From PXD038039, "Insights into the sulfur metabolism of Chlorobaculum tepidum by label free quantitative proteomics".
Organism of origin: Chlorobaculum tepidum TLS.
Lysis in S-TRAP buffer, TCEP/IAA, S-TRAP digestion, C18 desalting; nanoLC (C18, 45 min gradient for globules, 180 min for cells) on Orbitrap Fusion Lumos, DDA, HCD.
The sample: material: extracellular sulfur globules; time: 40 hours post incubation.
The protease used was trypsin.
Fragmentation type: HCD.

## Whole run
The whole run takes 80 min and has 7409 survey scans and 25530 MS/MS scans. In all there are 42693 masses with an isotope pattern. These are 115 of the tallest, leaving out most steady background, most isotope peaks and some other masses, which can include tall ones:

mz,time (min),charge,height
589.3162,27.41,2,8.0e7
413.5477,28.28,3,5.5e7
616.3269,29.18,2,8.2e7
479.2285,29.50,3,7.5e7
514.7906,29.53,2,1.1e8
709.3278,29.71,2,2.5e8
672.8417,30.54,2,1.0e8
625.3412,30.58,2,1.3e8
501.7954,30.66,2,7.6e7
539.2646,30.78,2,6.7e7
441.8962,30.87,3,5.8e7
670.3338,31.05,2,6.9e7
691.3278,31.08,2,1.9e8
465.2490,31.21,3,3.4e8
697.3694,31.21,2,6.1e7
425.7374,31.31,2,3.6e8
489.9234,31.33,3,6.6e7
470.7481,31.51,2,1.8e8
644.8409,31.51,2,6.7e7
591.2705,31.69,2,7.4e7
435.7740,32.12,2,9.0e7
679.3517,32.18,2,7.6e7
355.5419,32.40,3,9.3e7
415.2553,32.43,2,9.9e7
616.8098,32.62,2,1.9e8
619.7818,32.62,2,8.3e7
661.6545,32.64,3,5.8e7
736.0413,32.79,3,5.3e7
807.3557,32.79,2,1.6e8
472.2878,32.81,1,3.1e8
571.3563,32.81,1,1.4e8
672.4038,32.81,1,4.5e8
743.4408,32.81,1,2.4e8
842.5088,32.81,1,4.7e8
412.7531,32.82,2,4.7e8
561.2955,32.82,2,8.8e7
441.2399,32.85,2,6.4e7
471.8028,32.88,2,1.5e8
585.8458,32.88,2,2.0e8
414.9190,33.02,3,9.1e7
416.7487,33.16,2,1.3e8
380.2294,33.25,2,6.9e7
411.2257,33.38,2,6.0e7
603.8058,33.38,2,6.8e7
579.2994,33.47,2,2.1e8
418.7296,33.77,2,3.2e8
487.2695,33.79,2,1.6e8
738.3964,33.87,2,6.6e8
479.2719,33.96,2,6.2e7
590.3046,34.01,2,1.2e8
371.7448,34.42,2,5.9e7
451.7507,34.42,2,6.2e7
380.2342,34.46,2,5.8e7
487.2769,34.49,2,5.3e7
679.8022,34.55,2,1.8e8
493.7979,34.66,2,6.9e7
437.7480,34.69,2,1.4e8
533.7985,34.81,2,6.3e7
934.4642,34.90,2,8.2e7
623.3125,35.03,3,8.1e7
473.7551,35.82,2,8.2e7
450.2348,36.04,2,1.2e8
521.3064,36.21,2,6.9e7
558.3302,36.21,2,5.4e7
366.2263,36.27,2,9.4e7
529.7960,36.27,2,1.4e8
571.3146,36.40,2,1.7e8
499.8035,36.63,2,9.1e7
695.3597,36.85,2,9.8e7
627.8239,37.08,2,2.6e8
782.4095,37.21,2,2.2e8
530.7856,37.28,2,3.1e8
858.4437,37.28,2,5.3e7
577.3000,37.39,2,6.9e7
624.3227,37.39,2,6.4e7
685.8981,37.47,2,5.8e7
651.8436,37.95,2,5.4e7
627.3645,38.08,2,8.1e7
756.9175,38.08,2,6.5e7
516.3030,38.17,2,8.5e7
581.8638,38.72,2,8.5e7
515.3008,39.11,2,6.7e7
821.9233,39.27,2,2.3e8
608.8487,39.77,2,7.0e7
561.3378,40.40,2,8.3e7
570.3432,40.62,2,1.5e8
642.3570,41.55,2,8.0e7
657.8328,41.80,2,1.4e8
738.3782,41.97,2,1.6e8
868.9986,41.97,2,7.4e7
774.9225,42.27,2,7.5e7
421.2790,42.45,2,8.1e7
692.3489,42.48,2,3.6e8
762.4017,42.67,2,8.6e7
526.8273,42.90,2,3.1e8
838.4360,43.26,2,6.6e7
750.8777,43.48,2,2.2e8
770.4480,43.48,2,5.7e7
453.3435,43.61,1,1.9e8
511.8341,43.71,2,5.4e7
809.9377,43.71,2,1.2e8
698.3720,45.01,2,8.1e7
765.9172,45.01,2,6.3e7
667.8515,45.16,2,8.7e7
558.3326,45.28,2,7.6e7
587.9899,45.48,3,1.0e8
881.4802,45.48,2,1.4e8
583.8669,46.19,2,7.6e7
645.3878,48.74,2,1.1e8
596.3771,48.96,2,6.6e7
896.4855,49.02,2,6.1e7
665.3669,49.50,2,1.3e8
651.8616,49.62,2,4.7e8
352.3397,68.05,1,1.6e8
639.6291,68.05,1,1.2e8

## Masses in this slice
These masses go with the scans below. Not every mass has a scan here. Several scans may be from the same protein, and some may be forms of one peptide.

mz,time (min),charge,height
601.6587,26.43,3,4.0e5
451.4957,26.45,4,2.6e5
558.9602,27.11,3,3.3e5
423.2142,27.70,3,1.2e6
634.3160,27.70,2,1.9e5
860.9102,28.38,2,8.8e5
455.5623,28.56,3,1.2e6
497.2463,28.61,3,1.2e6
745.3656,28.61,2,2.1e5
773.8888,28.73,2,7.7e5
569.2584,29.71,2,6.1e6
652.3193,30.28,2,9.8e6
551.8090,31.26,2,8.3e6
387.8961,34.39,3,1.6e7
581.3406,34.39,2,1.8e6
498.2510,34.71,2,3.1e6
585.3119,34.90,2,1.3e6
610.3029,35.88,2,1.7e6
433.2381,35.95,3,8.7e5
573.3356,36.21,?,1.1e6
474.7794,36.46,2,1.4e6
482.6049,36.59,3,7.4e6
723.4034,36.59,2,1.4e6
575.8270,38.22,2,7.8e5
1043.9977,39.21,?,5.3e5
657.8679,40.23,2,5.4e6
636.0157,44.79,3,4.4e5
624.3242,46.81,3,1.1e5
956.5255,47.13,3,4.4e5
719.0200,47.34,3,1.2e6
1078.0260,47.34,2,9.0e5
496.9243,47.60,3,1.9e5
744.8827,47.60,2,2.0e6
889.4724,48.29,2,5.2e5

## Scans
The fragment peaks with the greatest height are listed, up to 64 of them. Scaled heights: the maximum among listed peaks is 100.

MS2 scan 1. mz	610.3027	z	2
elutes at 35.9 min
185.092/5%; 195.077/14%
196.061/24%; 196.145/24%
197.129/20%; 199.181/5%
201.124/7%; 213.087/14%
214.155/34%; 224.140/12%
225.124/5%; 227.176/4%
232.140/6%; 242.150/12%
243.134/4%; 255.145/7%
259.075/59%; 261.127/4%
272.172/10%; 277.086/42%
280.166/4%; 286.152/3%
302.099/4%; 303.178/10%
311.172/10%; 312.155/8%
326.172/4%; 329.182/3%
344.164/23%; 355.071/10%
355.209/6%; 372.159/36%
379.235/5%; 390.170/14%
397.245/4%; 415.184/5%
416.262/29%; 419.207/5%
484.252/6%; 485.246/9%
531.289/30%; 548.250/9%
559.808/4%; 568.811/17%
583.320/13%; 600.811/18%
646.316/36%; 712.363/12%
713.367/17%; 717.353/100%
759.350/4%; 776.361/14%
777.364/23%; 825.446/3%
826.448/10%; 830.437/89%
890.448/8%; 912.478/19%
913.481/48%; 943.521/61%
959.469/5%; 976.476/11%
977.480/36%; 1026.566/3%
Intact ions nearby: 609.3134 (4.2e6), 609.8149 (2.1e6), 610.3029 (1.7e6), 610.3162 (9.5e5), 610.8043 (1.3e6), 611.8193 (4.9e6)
Identified fragments: 717.353 [y7], 830.437 [y8], 943.521 [y9], 259.075 [b2-H2O], 277.086 [b2], 372.159 [b3-H2O], 646.316 [y6], 531.289 [y5], 416.262 [y4], 390.170 [b3], 213.087 [b2-CH4SO], 303.178 [y3], 485.246 [b4-H2O], 232.140 [y2], 199.181 [internal-IL-CO], 415.184 [internal-LADD], 326.172 [b3-CH4SO], 227.176 [internal-IL], 302.099 [internal-ADD], 261.127 [internal-M[Oxidation]I], 286.152 [y3-NH3], 1026.566 [y10-CH4SO]
First choice: EM[Oxidation]ILADDIAGR (confidence 99%)
Another precursor seems to contribute: QLSLEVEM[Oxidation]PR [z=2] - 242.150 [b2], 272.172 [y2], 329.182 [b3], 419.207 [y3], 548.250 [y4], 776.361 [y6], 976.476 [y8]

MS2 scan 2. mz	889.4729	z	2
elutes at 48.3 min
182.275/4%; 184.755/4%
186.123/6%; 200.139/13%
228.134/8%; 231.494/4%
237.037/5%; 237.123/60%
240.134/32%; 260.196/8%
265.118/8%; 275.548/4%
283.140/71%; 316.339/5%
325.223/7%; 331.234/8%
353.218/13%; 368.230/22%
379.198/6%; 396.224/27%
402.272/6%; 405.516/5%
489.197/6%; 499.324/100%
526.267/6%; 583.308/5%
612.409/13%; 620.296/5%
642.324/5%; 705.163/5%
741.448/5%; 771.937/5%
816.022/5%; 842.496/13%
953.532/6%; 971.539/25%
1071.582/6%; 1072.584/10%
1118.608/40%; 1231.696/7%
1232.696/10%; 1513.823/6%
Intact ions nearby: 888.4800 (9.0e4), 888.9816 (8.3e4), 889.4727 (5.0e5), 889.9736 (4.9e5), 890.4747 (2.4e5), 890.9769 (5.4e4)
Identified fragments: 499.324 [y5], 283.140 [internal-PAN], 237.123 [a2], 1118.608 [y10], 240.134 [internal-PAA], 396.224 [internal-PANL], 971.539 [y9], 353.218 [internal-IPAA], 842.496 [y8], 612.409 [y6], 200.139 [internal-NL-CO], 1232.696 [y11 13C], 260.196 [y2], 265.118 [b2], 331.234 [y3], 228.134 [internal-NL], 1231.696 [y11], 402.272 [y4], 1513.823 [y14], 953.532 [y9-H2O], 741.448 [y7], 642.324 [b6-H2O]
First choice: TYPANLFETEIPAALK (confidence 99%)

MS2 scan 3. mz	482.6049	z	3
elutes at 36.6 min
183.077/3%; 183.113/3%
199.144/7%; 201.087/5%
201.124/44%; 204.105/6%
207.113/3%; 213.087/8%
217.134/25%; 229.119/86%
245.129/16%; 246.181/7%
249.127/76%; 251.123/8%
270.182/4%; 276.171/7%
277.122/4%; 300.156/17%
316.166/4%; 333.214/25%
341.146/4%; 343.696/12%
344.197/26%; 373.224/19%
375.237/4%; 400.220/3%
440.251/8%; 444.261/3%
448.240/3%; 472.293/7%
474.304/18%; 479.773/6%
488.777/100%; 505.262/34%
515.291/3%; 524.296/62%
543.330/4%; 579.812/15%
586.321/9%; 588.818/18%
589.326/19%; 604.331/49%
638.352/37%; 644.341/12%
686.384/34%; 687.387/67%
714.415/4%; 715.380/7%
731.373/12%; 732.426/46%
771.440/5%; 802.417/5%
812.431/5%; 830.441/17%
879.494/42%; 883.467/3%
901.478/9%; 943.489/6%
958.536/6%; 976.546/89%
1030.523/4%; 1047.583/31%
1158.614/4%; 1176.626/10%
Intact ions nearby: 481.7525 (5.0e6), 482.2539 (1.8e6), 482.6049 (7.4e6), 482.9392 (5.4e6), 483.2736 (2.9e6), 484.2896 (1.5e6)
Identified fragments: 488.777 [y9^2], 976.546 [y9], 229.119 [internal-VE], 524.296 [y10^2], 604.331 [y6], 732.426 [y7], 201.124 [internal-VE-CO], 879.494 [y8], 638.352 [y12^2], 505.262 [y5], 1047.583 [y10], 333.214 [y3], 217.134 [internal-PF-CO], 373.224 [internal-PFK], 588.818 [y11^2], 300.156 [internal-VEA], 245.129 [internal-PF], 579.812 [y11-H2O^2], 644.341 [internal-PFKVGD], 1176.626 [y11], 586.321 [y6-H2O], 440.251 [y8^2], 472.293 [internal-PFKV], 199.144 [internal-VV], 246.181 [y2], 276.171 [internal-FK], 958.536 [y9-H2O], 479.773 [y9-H2O^2], 201.087 [internal-EA], 375.237 [internal-FKV], 316.166 [internal-APF], 714.415 [y7-H2O], 270.182 [b3], 1158.614 [y11-H2O], 448.240 [y4], 444.261 [internal-APFK], 515.291 [y10-H2O^2], 400.220 [internal-KVGD], 183.077 [internal-EA-H2O]
First choice: AVVEAPFKVGDSVK (confidence 99%)

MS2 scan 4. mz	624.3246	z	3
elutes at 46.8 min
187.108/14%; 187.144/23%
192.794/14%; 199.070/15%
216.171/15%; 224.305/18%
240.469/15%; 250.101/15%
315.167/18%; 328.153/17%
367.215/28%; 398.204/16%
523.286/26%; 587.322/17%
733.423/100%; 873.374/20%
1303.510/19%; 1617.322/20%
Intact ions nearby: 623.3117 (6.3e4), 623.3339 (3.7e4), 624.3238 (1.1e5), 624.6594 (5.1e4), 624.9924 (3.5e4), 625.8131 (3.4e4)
Identified fragments: 733.423 [y7], 367.215 [y7^2], 523.286 [y5], 587.322 [internal-PIGGYV]
First choice: IGETEYGIGAFPIGGYVK (confidence 60%)

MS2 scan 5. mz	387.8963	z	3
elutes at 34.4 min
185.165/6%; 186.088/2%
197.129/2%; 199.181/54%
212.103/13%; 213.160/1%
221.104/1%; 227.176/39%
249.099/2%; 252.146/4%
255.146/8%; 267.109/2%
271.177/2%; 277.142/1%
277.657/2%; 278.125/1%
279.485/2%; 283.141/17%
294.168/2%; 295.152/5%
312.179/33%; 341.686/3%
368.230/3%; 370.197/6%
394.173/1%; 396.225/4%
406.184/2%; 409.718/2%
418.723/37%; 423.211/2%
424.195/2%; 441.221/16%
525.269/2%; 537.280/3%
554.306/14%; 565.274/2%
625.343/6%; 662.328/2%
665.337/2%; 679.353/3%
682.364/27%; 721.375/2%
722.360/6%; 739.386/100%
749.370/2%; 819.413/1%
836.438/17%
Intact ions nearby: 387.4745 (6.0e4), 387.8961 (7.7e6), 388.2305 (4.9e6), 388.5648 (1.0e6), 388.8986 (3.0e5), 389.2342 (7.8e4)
Identified fragments: 739.386 [y7], 199.181 [a2], 227.176 [b2], 418.723 [y8^2], 312.179 [y2], 682.364 [y6], 836.438 [y8], 283.141 [internal-PGGA], 441.221 [y3], 554.306 [y4], 212.103 [internal-PGG], 185.165 [internal-LV-CO], 722.360 [y7-NH3], 370.197 [y7^2], 625.343 [y5], 295.152 [y2-NH3], 396.225 [internal-PGGAI], 341.686 [y6^2], 537.280 [y4-NH3], 249.099 [internal-EH-H2O], 279.485 [y8^3], 267.109 [internal-EH], 424.195 [y3-NH3], 423.211 [y3-H2O], 294.168 [y2-H2O], 525.269 [internal-PGGAIE], 665.337 [y6-NH3], 721.375 [y7-H2O], 409.718 [y8-H2O^2], 277.657 [y4^2], 197.129 [internal-VP], 186.088 [internal-GGA], 213.160 [internal-LV], 819.413 [y8-NH3]
First choice: ILVPGGAIEHR (confidence 99%)

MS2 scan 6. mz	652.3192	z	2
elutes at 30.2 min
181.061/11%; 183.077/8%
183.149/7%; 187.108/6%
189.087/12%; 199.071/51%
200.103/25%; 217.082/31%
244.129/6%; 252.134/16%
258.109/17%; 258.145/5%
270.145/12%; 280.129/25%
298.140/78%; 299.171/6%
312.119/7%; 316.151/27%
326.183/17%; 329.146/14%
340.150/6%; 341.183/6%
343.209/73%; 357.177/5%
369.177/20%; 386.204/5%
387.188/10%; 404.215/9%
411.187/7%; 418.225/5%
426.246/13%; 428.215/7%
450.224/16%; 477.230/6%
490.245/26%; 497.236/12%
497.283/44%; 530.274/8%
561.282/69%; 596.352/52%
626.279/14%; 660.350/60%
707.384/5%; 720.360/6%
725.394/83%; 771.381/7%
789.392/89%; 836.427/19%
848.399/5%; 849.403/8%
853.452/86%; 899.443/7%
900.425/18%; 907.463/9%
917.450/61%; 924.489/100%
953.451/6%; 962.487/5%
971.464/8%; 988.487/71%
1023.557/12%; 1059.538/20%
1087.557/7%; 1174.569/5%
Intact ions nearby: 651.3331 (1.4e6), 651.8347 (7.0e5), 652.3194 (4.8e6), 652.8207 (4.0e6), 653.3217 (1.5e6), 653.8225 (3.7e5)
Identified fragments: 199.071 [b2-H2O], 217.082 [b2], 189.087 [a2], 1087.557 [y12], 1174.569 [y13]
First choice: ESGGGLVQPGGSMK (confidence 60%)

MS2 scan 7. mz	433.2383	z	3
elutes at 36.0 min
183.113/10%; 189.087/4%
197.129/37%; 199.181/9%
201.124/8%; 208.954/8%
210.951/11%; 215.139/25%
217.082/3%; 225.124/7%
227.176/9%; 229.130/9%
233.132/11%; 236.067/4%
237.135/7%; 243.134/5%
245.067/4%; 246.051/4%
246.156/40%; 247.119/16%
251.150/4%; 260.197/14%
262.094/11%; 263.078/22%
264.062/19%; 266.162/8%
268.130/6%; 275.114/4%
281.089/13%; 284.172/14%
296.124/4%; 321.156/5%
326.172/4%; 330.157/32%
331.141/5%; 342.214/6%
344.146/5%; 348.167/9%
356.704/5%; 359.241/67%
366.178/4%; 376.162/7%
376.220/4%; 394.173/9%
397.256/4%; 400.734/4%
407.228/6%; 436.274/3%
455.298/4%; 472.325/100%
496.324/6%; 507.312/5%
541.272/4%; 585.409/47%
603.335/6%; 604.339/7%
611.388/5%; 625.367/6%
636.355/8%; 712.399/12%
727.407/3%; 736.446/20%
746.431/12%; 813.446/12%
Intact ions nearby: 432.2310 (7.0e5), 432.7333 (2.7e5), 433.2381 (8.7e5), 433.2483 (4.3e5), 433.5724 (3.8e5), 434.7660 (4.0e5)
Identified fragments: 215.139 [a2], 284.172 [y2], 813.446 [y7], 712.399 [y6], 266.162 [y2-H2O], 225.124 [b2-H2O], 496.324 [y4], 625.367 [y5], 407.228 [y7^2], 243.134 [b2], 356.704 [y6^2], 397.256 [y3]
First choice: ELEITSEVIHK (confidence 90%)

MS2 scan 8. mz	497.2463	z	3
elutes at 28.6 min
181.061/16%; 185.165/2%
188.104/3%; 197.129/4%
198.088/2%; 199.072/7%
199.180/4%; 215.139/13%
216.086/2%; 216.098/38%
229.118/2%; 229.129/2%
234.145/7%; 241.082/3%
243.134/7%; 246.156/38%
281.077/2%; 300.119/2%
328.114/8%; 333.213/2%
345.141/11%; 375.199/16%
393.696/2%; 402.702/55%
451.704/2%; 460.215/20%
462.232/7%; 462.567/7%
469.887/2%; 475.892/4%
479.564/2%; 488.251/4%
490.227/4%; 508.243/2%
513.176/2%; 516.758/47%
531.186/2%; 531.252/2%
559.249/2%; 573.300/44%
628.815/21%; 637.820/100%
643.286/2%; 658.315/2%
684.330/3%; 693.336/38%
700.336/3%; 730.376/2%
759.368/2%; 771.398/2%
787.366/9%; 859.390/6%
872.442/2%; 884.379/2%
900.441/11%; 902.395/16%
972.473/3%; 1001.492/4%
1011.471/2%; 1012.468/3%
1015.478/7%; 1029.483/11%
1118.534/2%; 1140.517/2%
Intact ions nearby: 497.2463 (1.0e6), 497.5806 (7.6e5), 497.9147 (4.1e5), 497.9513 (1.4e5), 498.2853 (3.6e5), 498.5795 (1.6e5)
Identified fragments: 637.820 [y11^2], 402.702 [y7^2], 516.758 [y9^2], 573.300 [y10^2], 246.156 [y2], 693.336 [y12-NH3^2], 216.098 [b2], 628.815 [y11-H2O^2], 460.215 [y8^2], 902.395 [y8-NH3], 375.199 [y3], 215.139 [internal-EI-CO], 345.141 [b3], 787.366 [y7-NH3], 328.114 [b3-NH3], 1015.478 [y9-NH3], 199.072 [b2-NH3], 243.134 [internal-EI], 490.227 [y4], 700.336 [y6-NH3], 188.104 [y3^2], 229.118 [internal-ID], 229.129 [y2-NH3], 198.088 [b2-H2O], 451.704 [y8-NH3^2], 508.243 [y9-NH3^2], 658.315 [b12^2], 393.696 [y7-H2O^2]
First choice: SQEIIDSARDEAR (confidence 99%)

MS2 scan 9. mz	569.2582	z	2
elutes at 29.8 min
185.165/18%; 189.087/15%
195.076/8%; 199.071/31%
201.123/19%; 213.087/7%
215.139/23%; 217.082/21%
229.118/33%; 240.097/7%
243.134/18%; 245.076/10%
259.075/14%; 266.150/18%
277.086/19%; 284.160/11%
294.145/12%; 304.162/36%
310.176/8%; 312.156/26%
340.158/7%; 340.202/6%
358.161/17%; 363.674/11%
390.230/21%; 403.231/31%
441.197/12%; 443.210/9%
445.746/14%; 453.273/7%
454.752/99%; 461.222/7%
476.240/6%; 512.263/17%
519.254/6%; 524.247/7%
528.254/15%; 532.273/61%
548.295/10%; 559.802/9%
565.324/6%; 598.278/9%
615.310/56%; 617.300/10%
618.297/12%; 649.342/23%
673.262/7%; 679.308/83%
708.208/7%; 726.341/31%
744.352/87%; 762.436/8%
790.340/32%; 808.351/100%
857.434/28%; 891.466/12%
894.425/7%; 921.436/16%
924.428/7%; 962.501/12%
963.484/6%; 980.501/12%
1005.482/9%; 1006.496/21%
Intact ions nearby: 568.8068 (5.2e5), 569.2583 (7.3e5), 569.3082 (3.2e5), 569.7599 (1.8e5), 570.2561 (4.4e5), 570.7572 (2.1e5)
Identified fragments: 808.351 [y6], 744.352 [y6-CH4SO], 679.308 [y5], 532.273 [y4], 615.310 [y5-CH4SO], 304.162 [y2], 790.340 [y6-H2O], 403.231 [y3], 199.071 [b2-H2O], 857.434 [y7-CH4SO], 312.156 [b3-H2O], 217.082 [b2], 358.161 [internal-EVE], 921.436 [y7], 189.087 [a2], 441.197 [b4-H2O], 340.158 [y5^2], 461.222 [y7^2]
First choice: ESIEM[Oxidation]EVER (confidence 99%)

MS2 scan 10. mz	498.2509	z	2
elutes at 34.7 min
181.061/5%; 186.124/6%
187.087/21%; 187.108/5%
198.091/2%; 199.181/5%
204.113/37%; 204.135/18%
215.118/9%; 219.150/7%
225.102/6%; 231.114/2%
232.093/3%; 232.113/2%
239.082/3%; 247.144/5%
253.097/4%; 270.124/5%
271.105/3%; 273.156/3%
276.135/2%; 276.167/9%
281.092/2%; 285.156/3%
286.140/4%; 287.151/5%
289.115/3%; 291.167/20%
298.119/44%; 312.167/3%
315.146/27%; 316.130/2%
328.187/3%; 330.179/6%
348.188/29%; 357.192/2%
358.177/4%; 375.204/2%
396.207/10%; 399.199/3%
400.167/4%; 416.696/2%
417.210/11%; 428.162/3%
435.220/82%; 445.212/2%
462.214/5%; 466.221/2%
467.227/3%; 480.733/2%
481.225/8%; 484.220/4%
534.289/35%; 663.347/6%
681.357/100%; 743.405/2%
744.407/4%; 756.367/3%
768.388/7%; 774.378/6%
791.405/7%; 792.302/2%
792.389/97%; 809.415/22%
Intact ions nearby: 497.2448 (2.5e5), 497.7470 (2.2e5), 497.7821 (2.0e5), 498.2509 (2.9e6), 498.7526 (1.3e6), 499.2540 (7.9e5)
Identified fragments: 681.357 [y7], 792.389 [y8-NH3], 435.220 [y5], 298.119 [b2-NH3], 534.289 [y6], 348.188 [y4], 315.146 [b2], 809.415 [y8], 291.167 [y3], 204.135 [y2], 417.210 [y5-H2O], 396.207 [y8-H2O^2], 791.405 [y8-H2O], 219.150 [internal-FV-CO], 186.124 [y2-H2O], 663.347 [y7-H2O], 330.179 [y4-H2O], 462.214 [b3], 287.151 [a2], 247.144 [internal-FV], 187.108 [y2-NH3], 273.156 [y3-H2O], 232.093 [internal-SGS], 289.115 [internal-SGSG], 276.135 [internal-QF], 375.204 [internal-QFV]
First choice: WQFVSGSGK (confidence 99%)

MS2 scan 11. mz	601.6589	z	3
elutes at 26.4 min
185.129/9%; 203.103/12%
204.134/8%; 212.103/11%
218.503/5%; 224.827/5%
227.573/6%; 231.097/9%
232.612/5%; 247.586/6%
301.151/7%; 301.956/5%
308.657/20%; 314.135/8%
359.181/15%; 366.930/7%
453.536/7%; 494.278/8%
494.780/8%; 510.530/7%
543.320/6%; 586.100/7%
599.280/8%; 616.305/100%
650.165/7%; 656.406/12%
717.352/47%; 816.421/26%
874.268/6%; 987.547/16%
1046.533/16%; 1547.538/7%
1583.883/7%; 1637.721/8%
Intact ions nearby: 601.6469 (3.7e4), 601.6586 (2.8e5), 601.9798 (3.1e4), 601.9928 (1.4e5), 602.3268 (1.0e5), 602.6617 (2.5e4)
Identified fragments: 616.305 [y6], 717.352 [y7], 816.421 [y8], 308.657 [y6^2], 987.547 [b9], 359.181 [y7^2], 203.103 [internal-TT], 656.406 [b6], 212.103 [internal-PN], 231.097 [internal-TE], 599.280 [y6-NH3], 204.134 [y2], 494.780 [b9^2 13C], 494.278 [b9^2], 543.320 [b5]
First choice: KKGQTITTEVTPNNSGK (confidence 90%)

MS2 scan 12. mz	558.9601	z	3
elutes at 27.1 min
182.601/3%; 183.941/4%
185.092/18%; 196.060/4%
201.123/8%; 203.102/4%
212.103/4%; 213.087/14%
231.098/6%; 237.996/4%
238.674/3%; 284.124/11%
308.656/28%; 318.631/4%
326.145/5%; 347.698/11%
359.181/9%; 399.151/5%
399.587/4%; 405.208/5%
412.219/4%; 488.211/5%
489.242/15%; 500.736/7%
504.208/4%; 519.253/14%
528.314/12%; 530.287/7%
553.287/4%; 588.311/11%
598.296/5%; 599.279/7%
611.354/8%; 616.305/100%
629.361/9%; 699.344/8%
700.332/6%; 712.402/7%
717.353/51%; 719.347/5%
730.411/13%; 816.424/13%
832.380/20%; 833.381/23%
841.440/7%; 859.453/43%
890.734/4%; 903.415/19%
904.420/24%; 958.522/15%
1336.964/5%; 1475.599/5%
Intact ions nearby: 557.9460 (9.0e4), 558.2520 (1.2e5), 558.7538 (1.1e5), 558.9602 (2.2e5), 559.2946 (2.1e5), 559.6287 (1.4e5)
Against scan 11, this peptide measures about 128.10 Da lighter. Shared peaks include scan 11's y6, y6^2, y7, y7^2 and y8. Shifted by that mass: scan 11's b6 to 528.314 (b5 here), b9 to 859.453 (b8 here).
Identified fragments: 616.305 [y6], 717.353 [y7], 859.453 [b8], 308.656 [y6^2], 185.092 [internal-TT-H2O], 958.522 [b9], 519.253 [y5], 213.087 [internal-TE-H2O], 816.424 [y8], 730.411 [b7], 528.314 [b5], 629.361 [b6], 359.181 [y7^2], 611.354 [b6-H2O], 201.123 [internal-VT], 699.344 [y7-H2O], 530.287 [b10^2], 599.279 [y6-NH3], 712.402 [b7-H2O], 841.440 [b8-H2O], 700.332 [y7-NH3], 231.098 [internal-TE], 326.145 [internal-PNN], 405.208 [y4], 598.296 [y6-H2O], 412.219 [internal-VTPN], 212.103 [internal-PN], 553.287 [parent-NH3^3], 203.102 [internal-TT]
First choice: KGQTITTEVTPNNSGK (confidence 99%)

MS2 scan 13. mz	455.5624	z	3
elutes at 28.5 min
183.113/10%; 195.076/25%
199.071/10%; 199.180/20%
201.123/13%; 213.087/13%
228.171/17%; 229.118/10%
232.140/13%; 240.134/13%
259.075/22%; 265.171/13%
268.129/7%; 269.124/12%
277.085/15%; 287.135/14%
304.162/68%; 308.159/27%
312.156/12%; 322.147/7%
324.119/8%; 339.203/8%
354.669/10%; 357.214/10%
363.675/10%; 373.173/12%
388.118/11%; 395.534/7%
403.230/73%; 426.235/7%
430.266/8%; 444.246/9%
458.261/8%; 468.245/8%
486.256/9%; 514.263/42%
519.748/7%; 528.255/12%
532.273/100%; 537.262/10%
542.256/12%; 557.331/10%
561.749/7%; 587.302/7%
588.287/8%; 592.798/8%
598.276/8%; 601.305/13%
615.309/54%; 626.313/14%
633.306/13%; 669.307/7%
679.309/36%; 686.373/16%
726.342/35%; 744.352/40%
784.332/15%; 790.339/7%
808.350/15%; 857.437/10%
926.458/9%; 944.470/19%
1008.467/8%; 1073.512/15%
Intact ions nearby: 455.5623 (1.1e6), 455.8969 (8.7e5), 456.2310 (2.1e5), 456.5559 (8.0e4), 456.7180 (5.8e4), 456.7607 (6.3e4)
Relative to scan 9, the neutral mass is about 227.16 Da heavier. The peaks in common include that scan's y2, y3, y4, y5 and y6. Moved by the same mass: that scan's b2 to 444.246 (b4 here).
Identified fragments: 532.273 [y4], 403.230 [y3], 304.162 [y2], 615.309 [y5-CH4SO], 514.263 [y4-H2O], 744.352 [y6-CH4SO], 679.309 [y5], 259.075 [internal-EM[Oxidation]-H2O], 944.470 [y8-CH4SO], 228.171 [b2], 686.373 [b6], 808.350 [y6], 277.085 [internal-EM[Oxidation]], 1073.512 [y9-CH4SO], 287.135 [y2-NH3], 633.306 [y10^2], 601.305 [y10-CH4SO^2], 201.123 [internal-SI], 183.113 [internal-SI-H2O], 357.214 [b3], 857.437 [y7-CH4SO], 229.118 [internal-EV], 557.331 [b5], 444.246 [b4], 1008.467 [y8], 458.261 [internal-KESI], 339.203 [b3-H2O], 790.339 [y6-H2O], 426.235 [b4-H2O]
First choice: VKESIEM[Oxidation]EVER (confidence 99%)

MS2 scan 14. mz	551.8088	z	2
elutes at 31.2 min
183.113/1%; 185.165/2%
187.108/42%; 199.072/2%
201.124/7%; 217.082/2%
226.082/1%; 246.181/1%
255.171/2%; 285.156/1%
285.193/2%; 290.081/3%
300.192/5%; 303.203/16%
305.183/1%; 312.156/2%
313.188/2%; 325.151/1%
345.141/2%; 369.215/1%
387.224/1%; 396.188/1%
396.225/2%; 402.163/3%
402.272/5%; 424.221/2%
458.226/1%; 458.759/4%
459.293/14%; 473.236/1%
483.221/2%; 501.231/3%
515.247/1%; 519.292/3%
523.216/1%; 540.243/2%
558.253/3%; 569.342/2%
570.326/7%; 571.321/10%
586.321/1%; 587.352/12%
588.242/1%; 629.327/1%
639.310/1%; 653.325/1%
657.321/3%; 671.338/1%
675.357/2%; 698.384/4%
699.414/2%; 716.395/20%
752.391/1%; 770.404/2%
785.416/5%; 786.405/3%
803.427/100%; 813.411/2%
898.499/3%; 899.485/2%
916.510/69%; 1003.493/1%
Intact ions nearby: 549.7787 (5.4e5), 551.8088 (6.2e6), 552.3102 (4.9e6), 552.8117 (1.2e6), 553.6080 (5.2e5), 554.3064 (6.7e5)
Identified fragments: 803.427 [y8], 916.510 [y9], 187.108 [b2], 716.395 [y7], 303.203 [y3], 459.293 [y5], 587.352 [y6], 201.124 [internal-IS], 570.326 [y6-NH3], 785.416 [y8-H2O], 300.192 [b3], 402.272 [y4], 698.384 [y7-H2O], 458.759 [y9^2], 898.499 [y9-H2O], 402.163 [internal-SEQG], 786.405 [y8-NH3], 345.141 [internal-SEQ], 217.082 [internal-SE], 285.193 [y3-H2O], 899.485 [y9-NH3], 199.072 [internal-SE-H2O], 313.188 [internal-GVGV], 285.156 [internal-QGV], 246.181 [y2], 183.113 [internal-IS-H2O], 387.224 [b4], 369.215 [b4-H2O], 458.226 [internal-ISEQ]
First choice: SVISEQGVGVK (confidence 99%)

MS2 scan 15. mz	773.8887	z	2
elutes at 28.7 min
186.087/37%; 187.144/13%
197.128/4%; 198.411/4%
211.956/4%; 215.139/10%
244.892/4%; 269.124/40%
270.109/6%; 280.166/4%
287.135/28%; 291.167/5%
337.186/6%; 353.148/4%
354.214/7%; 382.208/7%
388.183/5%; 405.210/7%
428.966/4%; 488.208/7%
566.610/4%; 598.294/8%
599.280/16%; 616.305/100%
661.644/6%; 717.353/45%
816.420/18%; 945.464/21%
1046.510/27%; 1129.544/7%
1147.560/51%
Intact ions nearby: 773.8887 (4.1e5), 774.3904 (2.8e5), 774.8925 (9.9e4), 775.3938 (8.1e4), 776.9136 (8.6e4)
Relative to scan 12, this peptide measures about 128.10 Da lighter. Shared peaks include scan 12's y4, y6, y7 and y8.
Identified fragments: 616.305 [y6], 1147.560 [y11], 717.353 [y7], 269.124 [b3-H2O], 186.087 [b2], 287.135 [b3], 1046.510 [y10], 945.464 [y9], 816.420 [y8], 599.280 [y6-NH3], 187.144 [internal-TI-CO], 215.139 [internal-TI], 598.294 [y6-H2O], 405.210 [y4], 1129.544 [y11-H2O], 382.208 [b4-H2O], 270.109 [b3-NH3], 291.167 [y3], 388.183 [y4-NH3], 197.128 [internal-TI-H2O]
First choice: GQTITTEVTPNNSGK (confidence 99%)

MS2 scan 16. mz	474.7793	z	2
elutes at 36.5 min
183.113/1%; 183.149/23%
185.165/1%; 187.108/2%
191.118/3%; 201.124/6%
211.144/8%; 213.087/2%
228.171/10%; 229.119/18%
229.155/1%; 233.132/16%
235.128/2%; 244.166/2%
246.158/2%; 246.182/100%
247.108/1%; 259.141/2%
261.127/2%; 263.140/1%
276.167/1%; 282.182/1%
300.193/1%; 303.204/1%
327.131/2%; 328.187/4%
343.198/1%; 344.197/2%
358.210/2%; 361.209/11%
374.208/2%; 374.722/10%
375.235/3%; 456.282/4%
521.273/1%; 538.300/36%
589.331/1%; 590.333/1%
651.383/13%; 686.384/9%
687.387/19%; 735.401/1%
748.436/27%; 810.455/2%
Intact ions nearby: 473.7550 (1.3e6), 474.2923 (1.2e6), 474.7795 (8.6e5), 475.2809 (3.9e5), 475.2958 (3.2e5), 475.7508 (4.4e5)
Identified fragments: 538.300 [y4], 748.436 [y6], 651.383 [y5], 374.722 [y6^2], 201.124 [b2], 375.235 [y3], 374.208 [internal-PIY], 358.210 [y3-NH3], 259.141 [y2-NH3], 183.113 [b2-H2O], 276.167 [y2], 521.273 [y4-NH3]
First choice: SIPIYVTR (confidence 99%)

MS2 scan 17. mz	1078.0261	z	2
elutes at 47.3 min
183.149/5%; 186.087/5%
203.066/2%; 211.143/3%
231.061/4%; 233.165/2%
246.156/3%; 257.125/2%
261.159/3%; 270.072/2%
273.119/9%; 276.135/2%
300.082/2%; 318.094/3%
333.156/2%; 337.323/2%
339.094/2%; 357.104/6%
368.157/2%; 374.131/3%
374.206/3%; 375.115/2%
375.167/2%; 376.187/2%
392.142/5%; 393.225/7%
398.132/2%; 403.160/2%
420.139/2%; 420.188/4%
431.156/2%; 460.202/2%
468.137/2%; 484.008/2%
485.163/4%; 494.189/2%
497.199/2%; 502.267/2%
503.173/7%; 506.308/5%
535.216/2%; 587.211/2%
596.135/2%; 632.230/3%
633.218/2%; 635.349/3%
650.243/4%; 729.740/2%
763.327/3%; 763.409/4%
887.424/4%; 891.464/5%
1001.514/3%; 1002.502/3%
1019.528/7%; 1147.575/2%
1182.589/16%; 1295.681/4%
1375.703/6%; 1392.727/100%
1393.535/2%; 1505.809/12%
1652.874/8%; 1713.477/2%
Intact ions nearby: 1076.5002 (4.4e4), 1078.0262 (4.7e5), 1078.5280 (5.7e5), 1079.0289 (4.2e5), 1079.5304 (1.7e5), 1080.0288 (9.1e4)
Identified fragments: 1392.727 [y11], 1182.589 [y9], 1505.809 [y12], 273.119 [internal-SGQ], 1652.874 [y13], 393.225 [y3], 1019.528 [y8], 503.173 [b5], 1375.703 [y11-NH3], 357.104 [b4-H2O], 186.087 [internal-GQ], 183.149 [internal-LP-CO], 506.308 [y4], 891.464 [y7], 420.188 [internal-YQQ], 231.061 [b2], 1295.681 [y10], 650.243 [b6], 763.409 [y6], 485.163 [b5-H2O], 211.143 [internal-LP], 318.094 [b3], 246.156 [y2], 635.349 [y5], 374.206 [internal-PIY], 632.230 [b6-H2O], 763.327 [b7], 1002.502 [y8-NH3], 1001.514 [y8-H2O], 261.159 [internal-FL], 333.156 [internal-GQF], 502.267 [internal-PIYQ], 300.082 [b3-H2O], 375.115 [b4], 203.066 [a2], 233.165 [internal-FL-CO], 257.125 [internal-QQ], 633.218 [b6-NH3], 276.135 [internal-QF]
First choice: DDSGQFLPIYQQQEIFAR (confidence 99%)

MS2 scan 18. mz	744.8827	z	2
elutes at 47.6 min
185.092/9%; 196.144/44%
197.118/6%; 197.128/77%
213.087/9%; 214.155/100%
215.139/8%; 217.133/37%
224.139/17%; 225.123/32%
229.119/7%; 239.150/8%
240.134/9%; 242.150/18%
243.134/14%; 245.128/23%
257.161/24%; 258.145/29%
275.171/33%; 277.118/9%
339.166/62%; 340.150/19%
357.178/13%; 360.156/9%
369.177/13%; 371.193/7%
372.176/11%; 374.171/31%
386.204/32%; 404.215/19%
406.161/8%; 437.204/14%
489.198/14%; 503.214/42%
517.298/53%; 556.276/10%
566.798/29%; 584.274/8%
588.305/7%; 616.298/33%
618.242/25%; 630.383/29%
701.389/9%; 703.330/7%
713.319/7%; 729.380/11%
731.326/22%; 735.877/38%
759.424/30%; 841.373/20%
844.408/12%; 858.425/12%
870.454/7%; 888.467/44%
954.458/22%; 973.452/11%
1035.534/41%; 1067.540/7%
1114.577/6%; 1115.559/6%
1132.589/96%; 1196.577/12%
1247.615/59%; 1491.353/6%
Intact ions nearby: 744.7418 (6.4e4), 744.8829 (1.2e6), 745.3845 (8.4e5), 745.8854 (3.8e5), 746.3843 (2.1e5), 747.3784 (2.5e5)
Identified fragments: 214.155 [a2], 1132.589 [y9], 339.166 [b3-H2O], 1247.615 [y10], 517.298 [y4], 888.467 [y7], 503.214 [internal-PFEE], 1035.534 [y8], 735.877 [parent-H2O^2], 217.133 [internal-PF-CO], 275.171 [y2], 616.298 [internal-PFEEI], 225.123 [b2-NH3], 386.204 [y3-H2O], 374.171 [internal-PFE], 759.424 [y6], 566.798 [y9^2], 258.145 [y2-NH3], 630.383 [y5], 257.161 [y2-H2O], 245.128 [internal-PF], 954.458 [b8-H2O], 841.373 [b7-H2O], 340.150 [b3-NH3], 404.215 [y3], 242.150 [b2], 224.139 [b2-H2O], 243.134 [internal-EI], 437.204 [b4-NH3], 489.198 [internal-DPFE], 357.178 [b3], 1196.577 [b10-H2O], 372.176 [internal-EEI], 729.380 [internal-PFEEIL], 185.092 [internal-DP-CO], 213.087 [internal-DP], 277.118 [internal-FE], 360.156 [internal-DPF], 406.161 [internal-FEE], 584.274 [b5-NH3], 215.139 [internal-EI-CO], 1067.540 [b9-H2O], 371.193 [internal-LEQ], 713.319 [b6-NH3], 870.454 [y7-H2O], 229.119 [internal-ID], 1115.559 [y9-NH3], 1114.577 [y9-H2O]
First choice: QIDPFEEILEQK (confidence 99%)

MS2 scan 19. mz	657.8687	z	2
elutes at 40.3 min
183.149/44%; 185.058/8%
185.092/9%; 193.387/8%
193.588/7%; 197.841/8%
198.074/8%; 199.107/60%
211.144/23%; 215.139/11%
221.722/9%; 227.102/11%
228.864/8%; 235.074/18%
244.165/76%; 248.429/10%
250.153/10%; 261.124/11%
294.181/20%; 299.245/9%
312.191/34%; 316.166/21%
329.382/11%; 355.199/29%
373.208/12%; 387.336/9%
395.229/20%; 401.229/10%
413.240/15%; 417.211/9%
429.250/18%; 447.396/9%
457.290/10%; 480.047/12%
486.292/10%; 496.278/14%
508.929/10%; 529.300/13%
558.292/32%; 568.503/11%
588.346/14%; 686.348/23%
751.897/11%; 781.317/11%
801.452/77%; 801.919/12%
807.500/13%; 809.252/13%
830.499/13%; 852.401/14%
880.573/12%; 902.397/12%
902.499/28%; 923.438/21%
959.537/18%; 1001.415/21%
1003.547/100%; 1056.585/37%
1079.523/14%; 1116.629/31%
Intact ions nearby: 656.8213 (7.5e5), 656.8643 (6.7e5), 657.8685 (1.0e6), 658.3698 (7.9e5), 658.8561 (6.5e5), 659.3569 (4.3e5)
Identified fragments: 1003.547 [y9], 801.452 [y7], 244.165 [y2], 199.107 [b2], 183.149 [internal-PI-CO], 312.191 [b3], 558.292 [internal-PAFIE], 1116.629 [y10], 355.199 [y3-H2O], 902.499 [y8], 211.144 [internal-PI], 316.166 [internal-PAF], 294.181 [b3-H2O], 395.229 [b4-H2O], 429.250 [internal-PAFI], 413.240 [b4], 496.278 [b5-H2O], 373.208 [y3], 227.102 [internal-EP], 215.139 [internal-IT], 486.292 [y4], 401.229 [y7^2], 417.211 [internal-TPAF]
First choice: TPITTPAFIEPK (confidence 99%)

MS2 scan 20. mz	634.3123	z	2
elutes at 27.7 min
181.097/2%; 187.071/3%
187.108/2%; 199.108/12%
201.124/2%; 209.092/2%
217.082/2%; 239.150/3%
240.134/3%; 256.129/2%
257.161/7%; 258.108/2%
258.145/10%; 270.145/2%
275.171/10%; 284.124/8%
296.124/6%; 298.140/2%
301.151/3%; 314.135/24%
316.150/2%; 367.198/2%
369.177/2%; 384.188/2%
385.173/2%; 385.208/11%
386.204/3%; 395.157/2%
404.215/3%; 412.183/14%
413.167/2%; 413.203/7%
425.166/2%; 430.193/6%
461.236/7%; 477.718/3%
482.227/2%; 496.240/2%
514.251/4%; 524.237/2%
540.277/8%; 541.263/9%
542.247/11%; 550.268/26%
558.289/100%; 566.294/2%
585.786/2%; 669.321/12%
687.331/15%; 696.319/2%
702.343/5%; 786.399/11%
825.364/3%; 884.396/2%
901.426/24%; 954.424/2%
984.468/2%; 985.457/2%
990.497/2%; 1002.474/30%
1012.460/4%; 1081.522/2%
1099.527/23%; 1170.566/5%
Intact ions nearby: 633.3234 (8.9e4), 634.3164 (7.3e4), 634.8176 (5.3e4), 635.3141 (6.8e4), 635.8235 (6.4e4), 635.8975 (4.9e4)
Identified fragments: 558.289 [y5], 1002.474 [y9], 550.268 [y10^2], 314.135 [internal-PTD], 901.426 [y8], 1099.527 [y10], 687.331 [y6], 412.183 [internal-PGEQ], 199.108 [internal-PT], 669.321 [y6-H2O], 786.399 [y7], 542.247 [internal-PTDVE], 258.145 [y2-NH3], 275.171 [y2], 541.263 [y5-NH3], 540.277 [y5-H2O], 284.124 [internal-EPG], 257.161 [y2-H2O], 461.236 [y4], 413.203 [internal-PTDV], 296.124 [internal-PTD-H2O], 1170.566 [y11], 404.215 [y3], 386.204 [y3-H2O], 187.071 [internal-GE], 413.167 [internal-EPGE], 1081.522 [y10-H2O], 270.145 [internal-APT], 181.097 [internal-PT-H2O], 217.082 [internal-TD], 585.786 [y11^2], 385.173 [internal-APTD], 367.198 [b4], 884.396 [y8-NH3], 482.227 [b5], 258.108 [internal-EQ], 316.150 [internal-TDV], 298.140 [internal-TDV-H2O], 984.468 [y9-H2O]
First choice: PAPTDVEPGEQK (confidence 99%)

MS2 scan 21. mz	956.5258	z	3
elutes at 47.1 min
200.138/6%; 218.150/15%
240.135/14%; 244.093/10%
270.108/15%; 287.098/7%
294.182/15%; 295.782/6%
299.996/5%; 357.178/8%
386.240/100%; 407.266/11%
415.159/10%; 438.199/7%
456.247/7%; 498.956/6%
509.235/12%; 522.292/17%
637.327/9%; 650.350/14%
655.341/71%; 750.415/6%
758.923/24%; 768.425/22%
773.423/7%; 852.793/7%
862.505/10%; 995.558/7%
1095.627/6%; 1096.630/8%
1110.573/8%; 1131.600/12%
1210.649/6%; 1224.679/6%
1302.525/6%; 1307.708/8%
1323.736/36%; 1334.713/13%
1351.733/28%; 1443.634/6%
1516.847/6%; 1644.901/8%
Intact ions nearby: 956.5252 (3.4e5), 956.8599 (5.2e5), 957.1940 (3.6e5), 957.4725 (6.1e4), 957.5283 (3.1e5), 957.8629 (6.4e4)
Identified fragments: 386.240 [y4], 655.341 [y7], 1323.736 [a13], 1351.733 [b13], 758.923 [y15^2], 768.425 [y8], 522.292 [internal-PPVID], 218.150 [y2], 270.108 [internal-PGD], 294.182 [internal-VPP], 240.135 [internal-PAA], 650.350 [internal-PPVIDQ], 1334.713 [b13-NH3], 509.235 [internal-PGDPAA], 407.266 [internal-PPVI], 244.093 [internal-DQ], 415.159 [internal-N[Deamidated]GNQ], 637.327 [y7-H2O], 1644.901 [b16], 357.178 [internal-IDQ], 1110.573 [y11], 287.098 [internal-N[Deamidated]GN], 456.247 [internal-VIDQ], 995.558 [y10], 438.199 [internal-PGDPA], 773.423 [b15^2], 750.415 [y8-H2O], 200.138 [y2-H2O], 1516.847 [y15]
First choice: IN[Deamidated]GNQSIGIRPTVPPVIDQVLPGDPAAK (confidence 75%) / INGN[Deamidated]QSIGIRPTVPPVIDQVLPGDPAAK (confidence 5%)

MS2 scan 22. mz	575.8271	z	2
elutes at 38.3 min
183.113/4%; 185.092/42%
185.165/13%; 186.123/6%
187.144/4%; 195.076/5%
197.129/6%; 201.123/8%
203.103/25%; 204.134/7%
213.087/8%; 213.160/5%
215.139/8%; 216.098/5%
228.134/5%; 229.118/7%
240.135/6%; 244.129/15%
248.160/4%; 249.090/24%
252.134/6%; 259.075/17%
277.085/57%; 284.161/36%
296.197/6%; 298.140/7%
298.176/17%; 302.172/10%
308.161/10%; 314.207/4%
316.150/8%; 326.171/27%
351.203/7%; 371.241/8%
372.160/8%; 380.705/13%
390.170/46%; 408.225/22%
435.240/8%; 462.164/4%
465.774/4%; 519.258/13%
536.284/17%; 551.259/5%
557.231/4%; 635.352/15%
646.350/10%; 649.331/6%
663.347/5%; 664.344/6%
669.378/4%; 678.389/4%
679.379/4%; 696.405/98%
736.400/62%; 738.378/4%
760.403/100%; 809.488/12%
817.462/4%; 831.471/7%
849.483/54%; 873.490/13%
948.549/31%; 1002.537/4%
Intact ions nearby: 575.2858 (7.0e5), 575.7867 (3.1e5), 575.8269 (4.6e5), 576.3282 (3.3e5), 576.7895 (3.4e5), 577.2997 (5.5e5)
Identified fragments: 736.400 [y7], 849.483 [y8], 185.092 [b2-H2O], 284.161 [b3-H2O], 948.549 [y9], 203.103 [b2], 408.225 [y4], 536.284 [y5], 635.352 [y6], 519.258 [y5-NH3], 302.172 [b3], 204.134 [y2], 831.471 [y8-H2O], 351.203 [y3], 186.123 [y2-H2O], 296.197 [internal-TVL-H2O], 465.774 [y9-H2O^2], 314.207 [internal-TVL]
First choice: TTVLTVQGFGK (confidence 99%)
Another precursor seems to contribute: M[Oxidation]EIPLDM[Oxidation]LR [z=2] - 277.085 [b2], 390.170 [b3], 435.240 [y3], 663.347 [y5], 760.403 [y6], 873.490 [y7]

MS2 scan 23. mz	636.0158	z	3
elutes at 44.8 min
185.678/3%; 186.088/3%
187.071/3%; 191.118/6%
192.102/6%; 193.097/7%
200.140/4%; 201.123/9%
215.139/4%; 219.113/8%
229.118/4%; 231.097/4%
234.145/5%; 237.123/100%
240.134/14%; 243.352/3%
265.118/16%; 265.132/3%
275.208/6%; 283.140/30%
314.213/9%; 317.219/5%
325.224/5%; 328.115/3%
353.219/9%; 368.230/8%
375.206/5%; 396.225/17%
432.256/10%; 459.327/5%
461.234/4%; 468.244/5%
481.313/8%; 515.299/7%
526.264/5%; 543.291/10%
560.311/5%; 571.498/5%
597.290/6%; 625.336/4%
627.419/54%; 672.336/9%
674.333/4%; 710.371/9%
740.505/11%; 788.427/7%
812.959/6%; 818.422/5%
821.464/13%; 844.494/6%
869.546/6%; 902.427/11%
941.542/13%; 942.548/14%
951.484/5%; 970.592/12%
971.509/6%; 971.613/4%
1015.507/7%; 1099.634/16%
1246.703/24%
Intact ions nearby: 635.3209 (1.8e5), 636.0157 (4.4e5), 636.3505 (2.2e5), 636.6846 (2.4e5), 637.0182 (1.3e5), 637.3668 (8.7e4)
Against scan 2, this peptide measures about 128.09 Da heavier. Shared peaks include that scan's b2. Moved by the same mass: scan 2's y3 to 459.327 (y4 here), y5 to 627.419 (y6 here), y6 to 740.505 (y7 here), y7 to 869.546 (y8 here), y8 to 970.592 (y9 here).
Identified fragments: 237.123 [a2], 627.419 [y6], 283.140 [internal-PAN], 1246.703 [y11], 396.225 [internal-PANL], 1099.634 [y10], 265.118 [b2], 240.134 [internal-PAA], 821.464 [y15^2], 970.592 [y9], 740.505 [y7], 543.291 [internal-PANLF], 353.219 [internal-IPAA], 672.336 [internal-PANLFE], 314.213 [y6^2], 481.313 [internal-PAALK], 869.546 [y8], 275.208 [y2], 459.327 [y4], 231.097 [internal-ET], 186.088 [internal-AN]
First choice: TYPANLFETEIPAALKK (confidence 99%)

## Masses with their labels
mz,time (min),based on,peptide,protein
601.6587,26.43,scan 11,KKGQTITTEVTPNNSGK,Zinc metalloprotease (Q8KG44)
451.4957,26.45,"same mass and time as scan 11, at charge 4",KKGQTITTEVTPNNSGK,Zinc metalloprotease (Q8KG44)
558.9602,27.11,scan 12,KGQTITTEVTPNNSGK,Zinc metalloprotease (Q8KG44)
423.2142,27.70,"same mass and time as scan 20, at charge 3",PAPTDVEPGEQK,DUF541 domain-containing protein (Q8KBC2)
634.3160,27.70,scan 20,PAPTDVEPGEQK,DUF541 domain-containing protein (Q8KBC2)
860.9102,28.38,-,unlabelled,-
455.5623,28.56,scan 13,VKESIEM[Oxidation]EVER,nusG
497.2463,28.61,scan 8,SQEIIDSARDEAR,Gas vesicle protein (Q8KB82)
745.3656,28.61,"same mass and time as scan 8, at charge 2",SQEIIDSARDEAR,Gas vesicle protein (Q8KB82)
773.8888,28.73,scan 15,GQTITTEVTPNNSGK,Zinc metalloprotease (Q8KG44)
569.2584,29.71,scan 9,ESIEM[Oxidation]EVER,nusG
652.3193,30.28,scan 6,ESGGGLVQPGGSMK (uncertain),-
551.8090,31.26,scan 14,SVISEQGVGVK,ppd
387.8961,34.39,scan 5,ILVPGGAIEHR,nusG
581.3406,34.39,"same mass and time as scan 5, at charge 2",ILVPGGAIEHR,nusG
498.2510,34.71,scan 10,WQFVSGSGK,DUF541 domain-containing protein (Q8KBC2)
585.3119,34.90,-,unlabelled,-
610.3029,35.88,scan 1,EM[Oxidation]ILADDIAGR,ppd
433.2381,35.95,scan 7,ELEITSEVIHK,ppd
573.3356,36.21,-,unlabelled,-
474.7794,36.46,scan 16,SIPIYVTR,bchQ
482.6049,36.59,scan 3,AVVEAPFKVGDSVK,nusG
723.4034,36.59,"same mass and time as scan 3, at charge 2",AVVEAPFKVGDSVK,nusG
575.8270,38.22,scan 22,TTVLTVQGFGK,Zinc metalloprotease (Q8KG44)
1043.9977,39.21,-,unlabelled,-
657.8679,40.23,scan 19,TPITTPAFIEPK,Zinc metalloprotease (Q8KG44)
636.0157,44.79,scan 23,TYPANLFETEIPAALKK,ppd
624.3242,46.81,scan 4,IGETEYGIGAFPIGGYVK (uncertain),"Zinc metalloprotease (Q8KG44), if the peptide is right"
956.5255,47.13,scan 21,IN[Deamidated]GNQSIGIRPTVPPVIDQVLPGDPAAK (uncertain),"Zinc metalloprotease (Q8KG44), if the peptide is right"
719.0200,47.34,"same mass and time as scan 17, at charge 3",DDSGQFLPIYQQQEIFAR,ppd
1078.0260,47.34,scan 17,DDSGQFLPIYQQQEIFAR,ppd
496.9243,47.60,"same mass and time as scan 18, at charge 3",QIDPFEEILEQK,ppd
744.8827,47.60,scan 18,QIDPFEEILEQK,ppd
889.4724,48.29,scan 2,TYPANLFETEIPAALK,ppd

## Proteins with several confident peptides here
- Scans 1, 2, 7, 14, 17, 18 and 23: 7 peptides of Pyruvate, phosphate dikinase (ppd, Q8KBV0). These scans cover residues 72-88, 171-182, 621-631, 756-766, 770-780 and 823-840 of its 915 residues.
- Scans 3, 5, 9 and 13: 4 peptides of Transcription termination/antitermination protein NusG (nusG, Q8KG20). These scans cover residues 31-41 and 119-143 of its 191 residues.
- Scans 10 and 20: 2 peptides of DUF541 domain-containing protein (CT1867, Q8KBC2). These scans cover residues 204-215 and 224-232 of its 232 residues.
- Scans 11, 12, 15, 19 and 22: 5 peptides of Zinc metalloprotease (CT0124, Q8KG44). These scans cover residues 134-145, 291-307 and 339-349 of its 453 residues. Scans 4 and 21 may belong here too.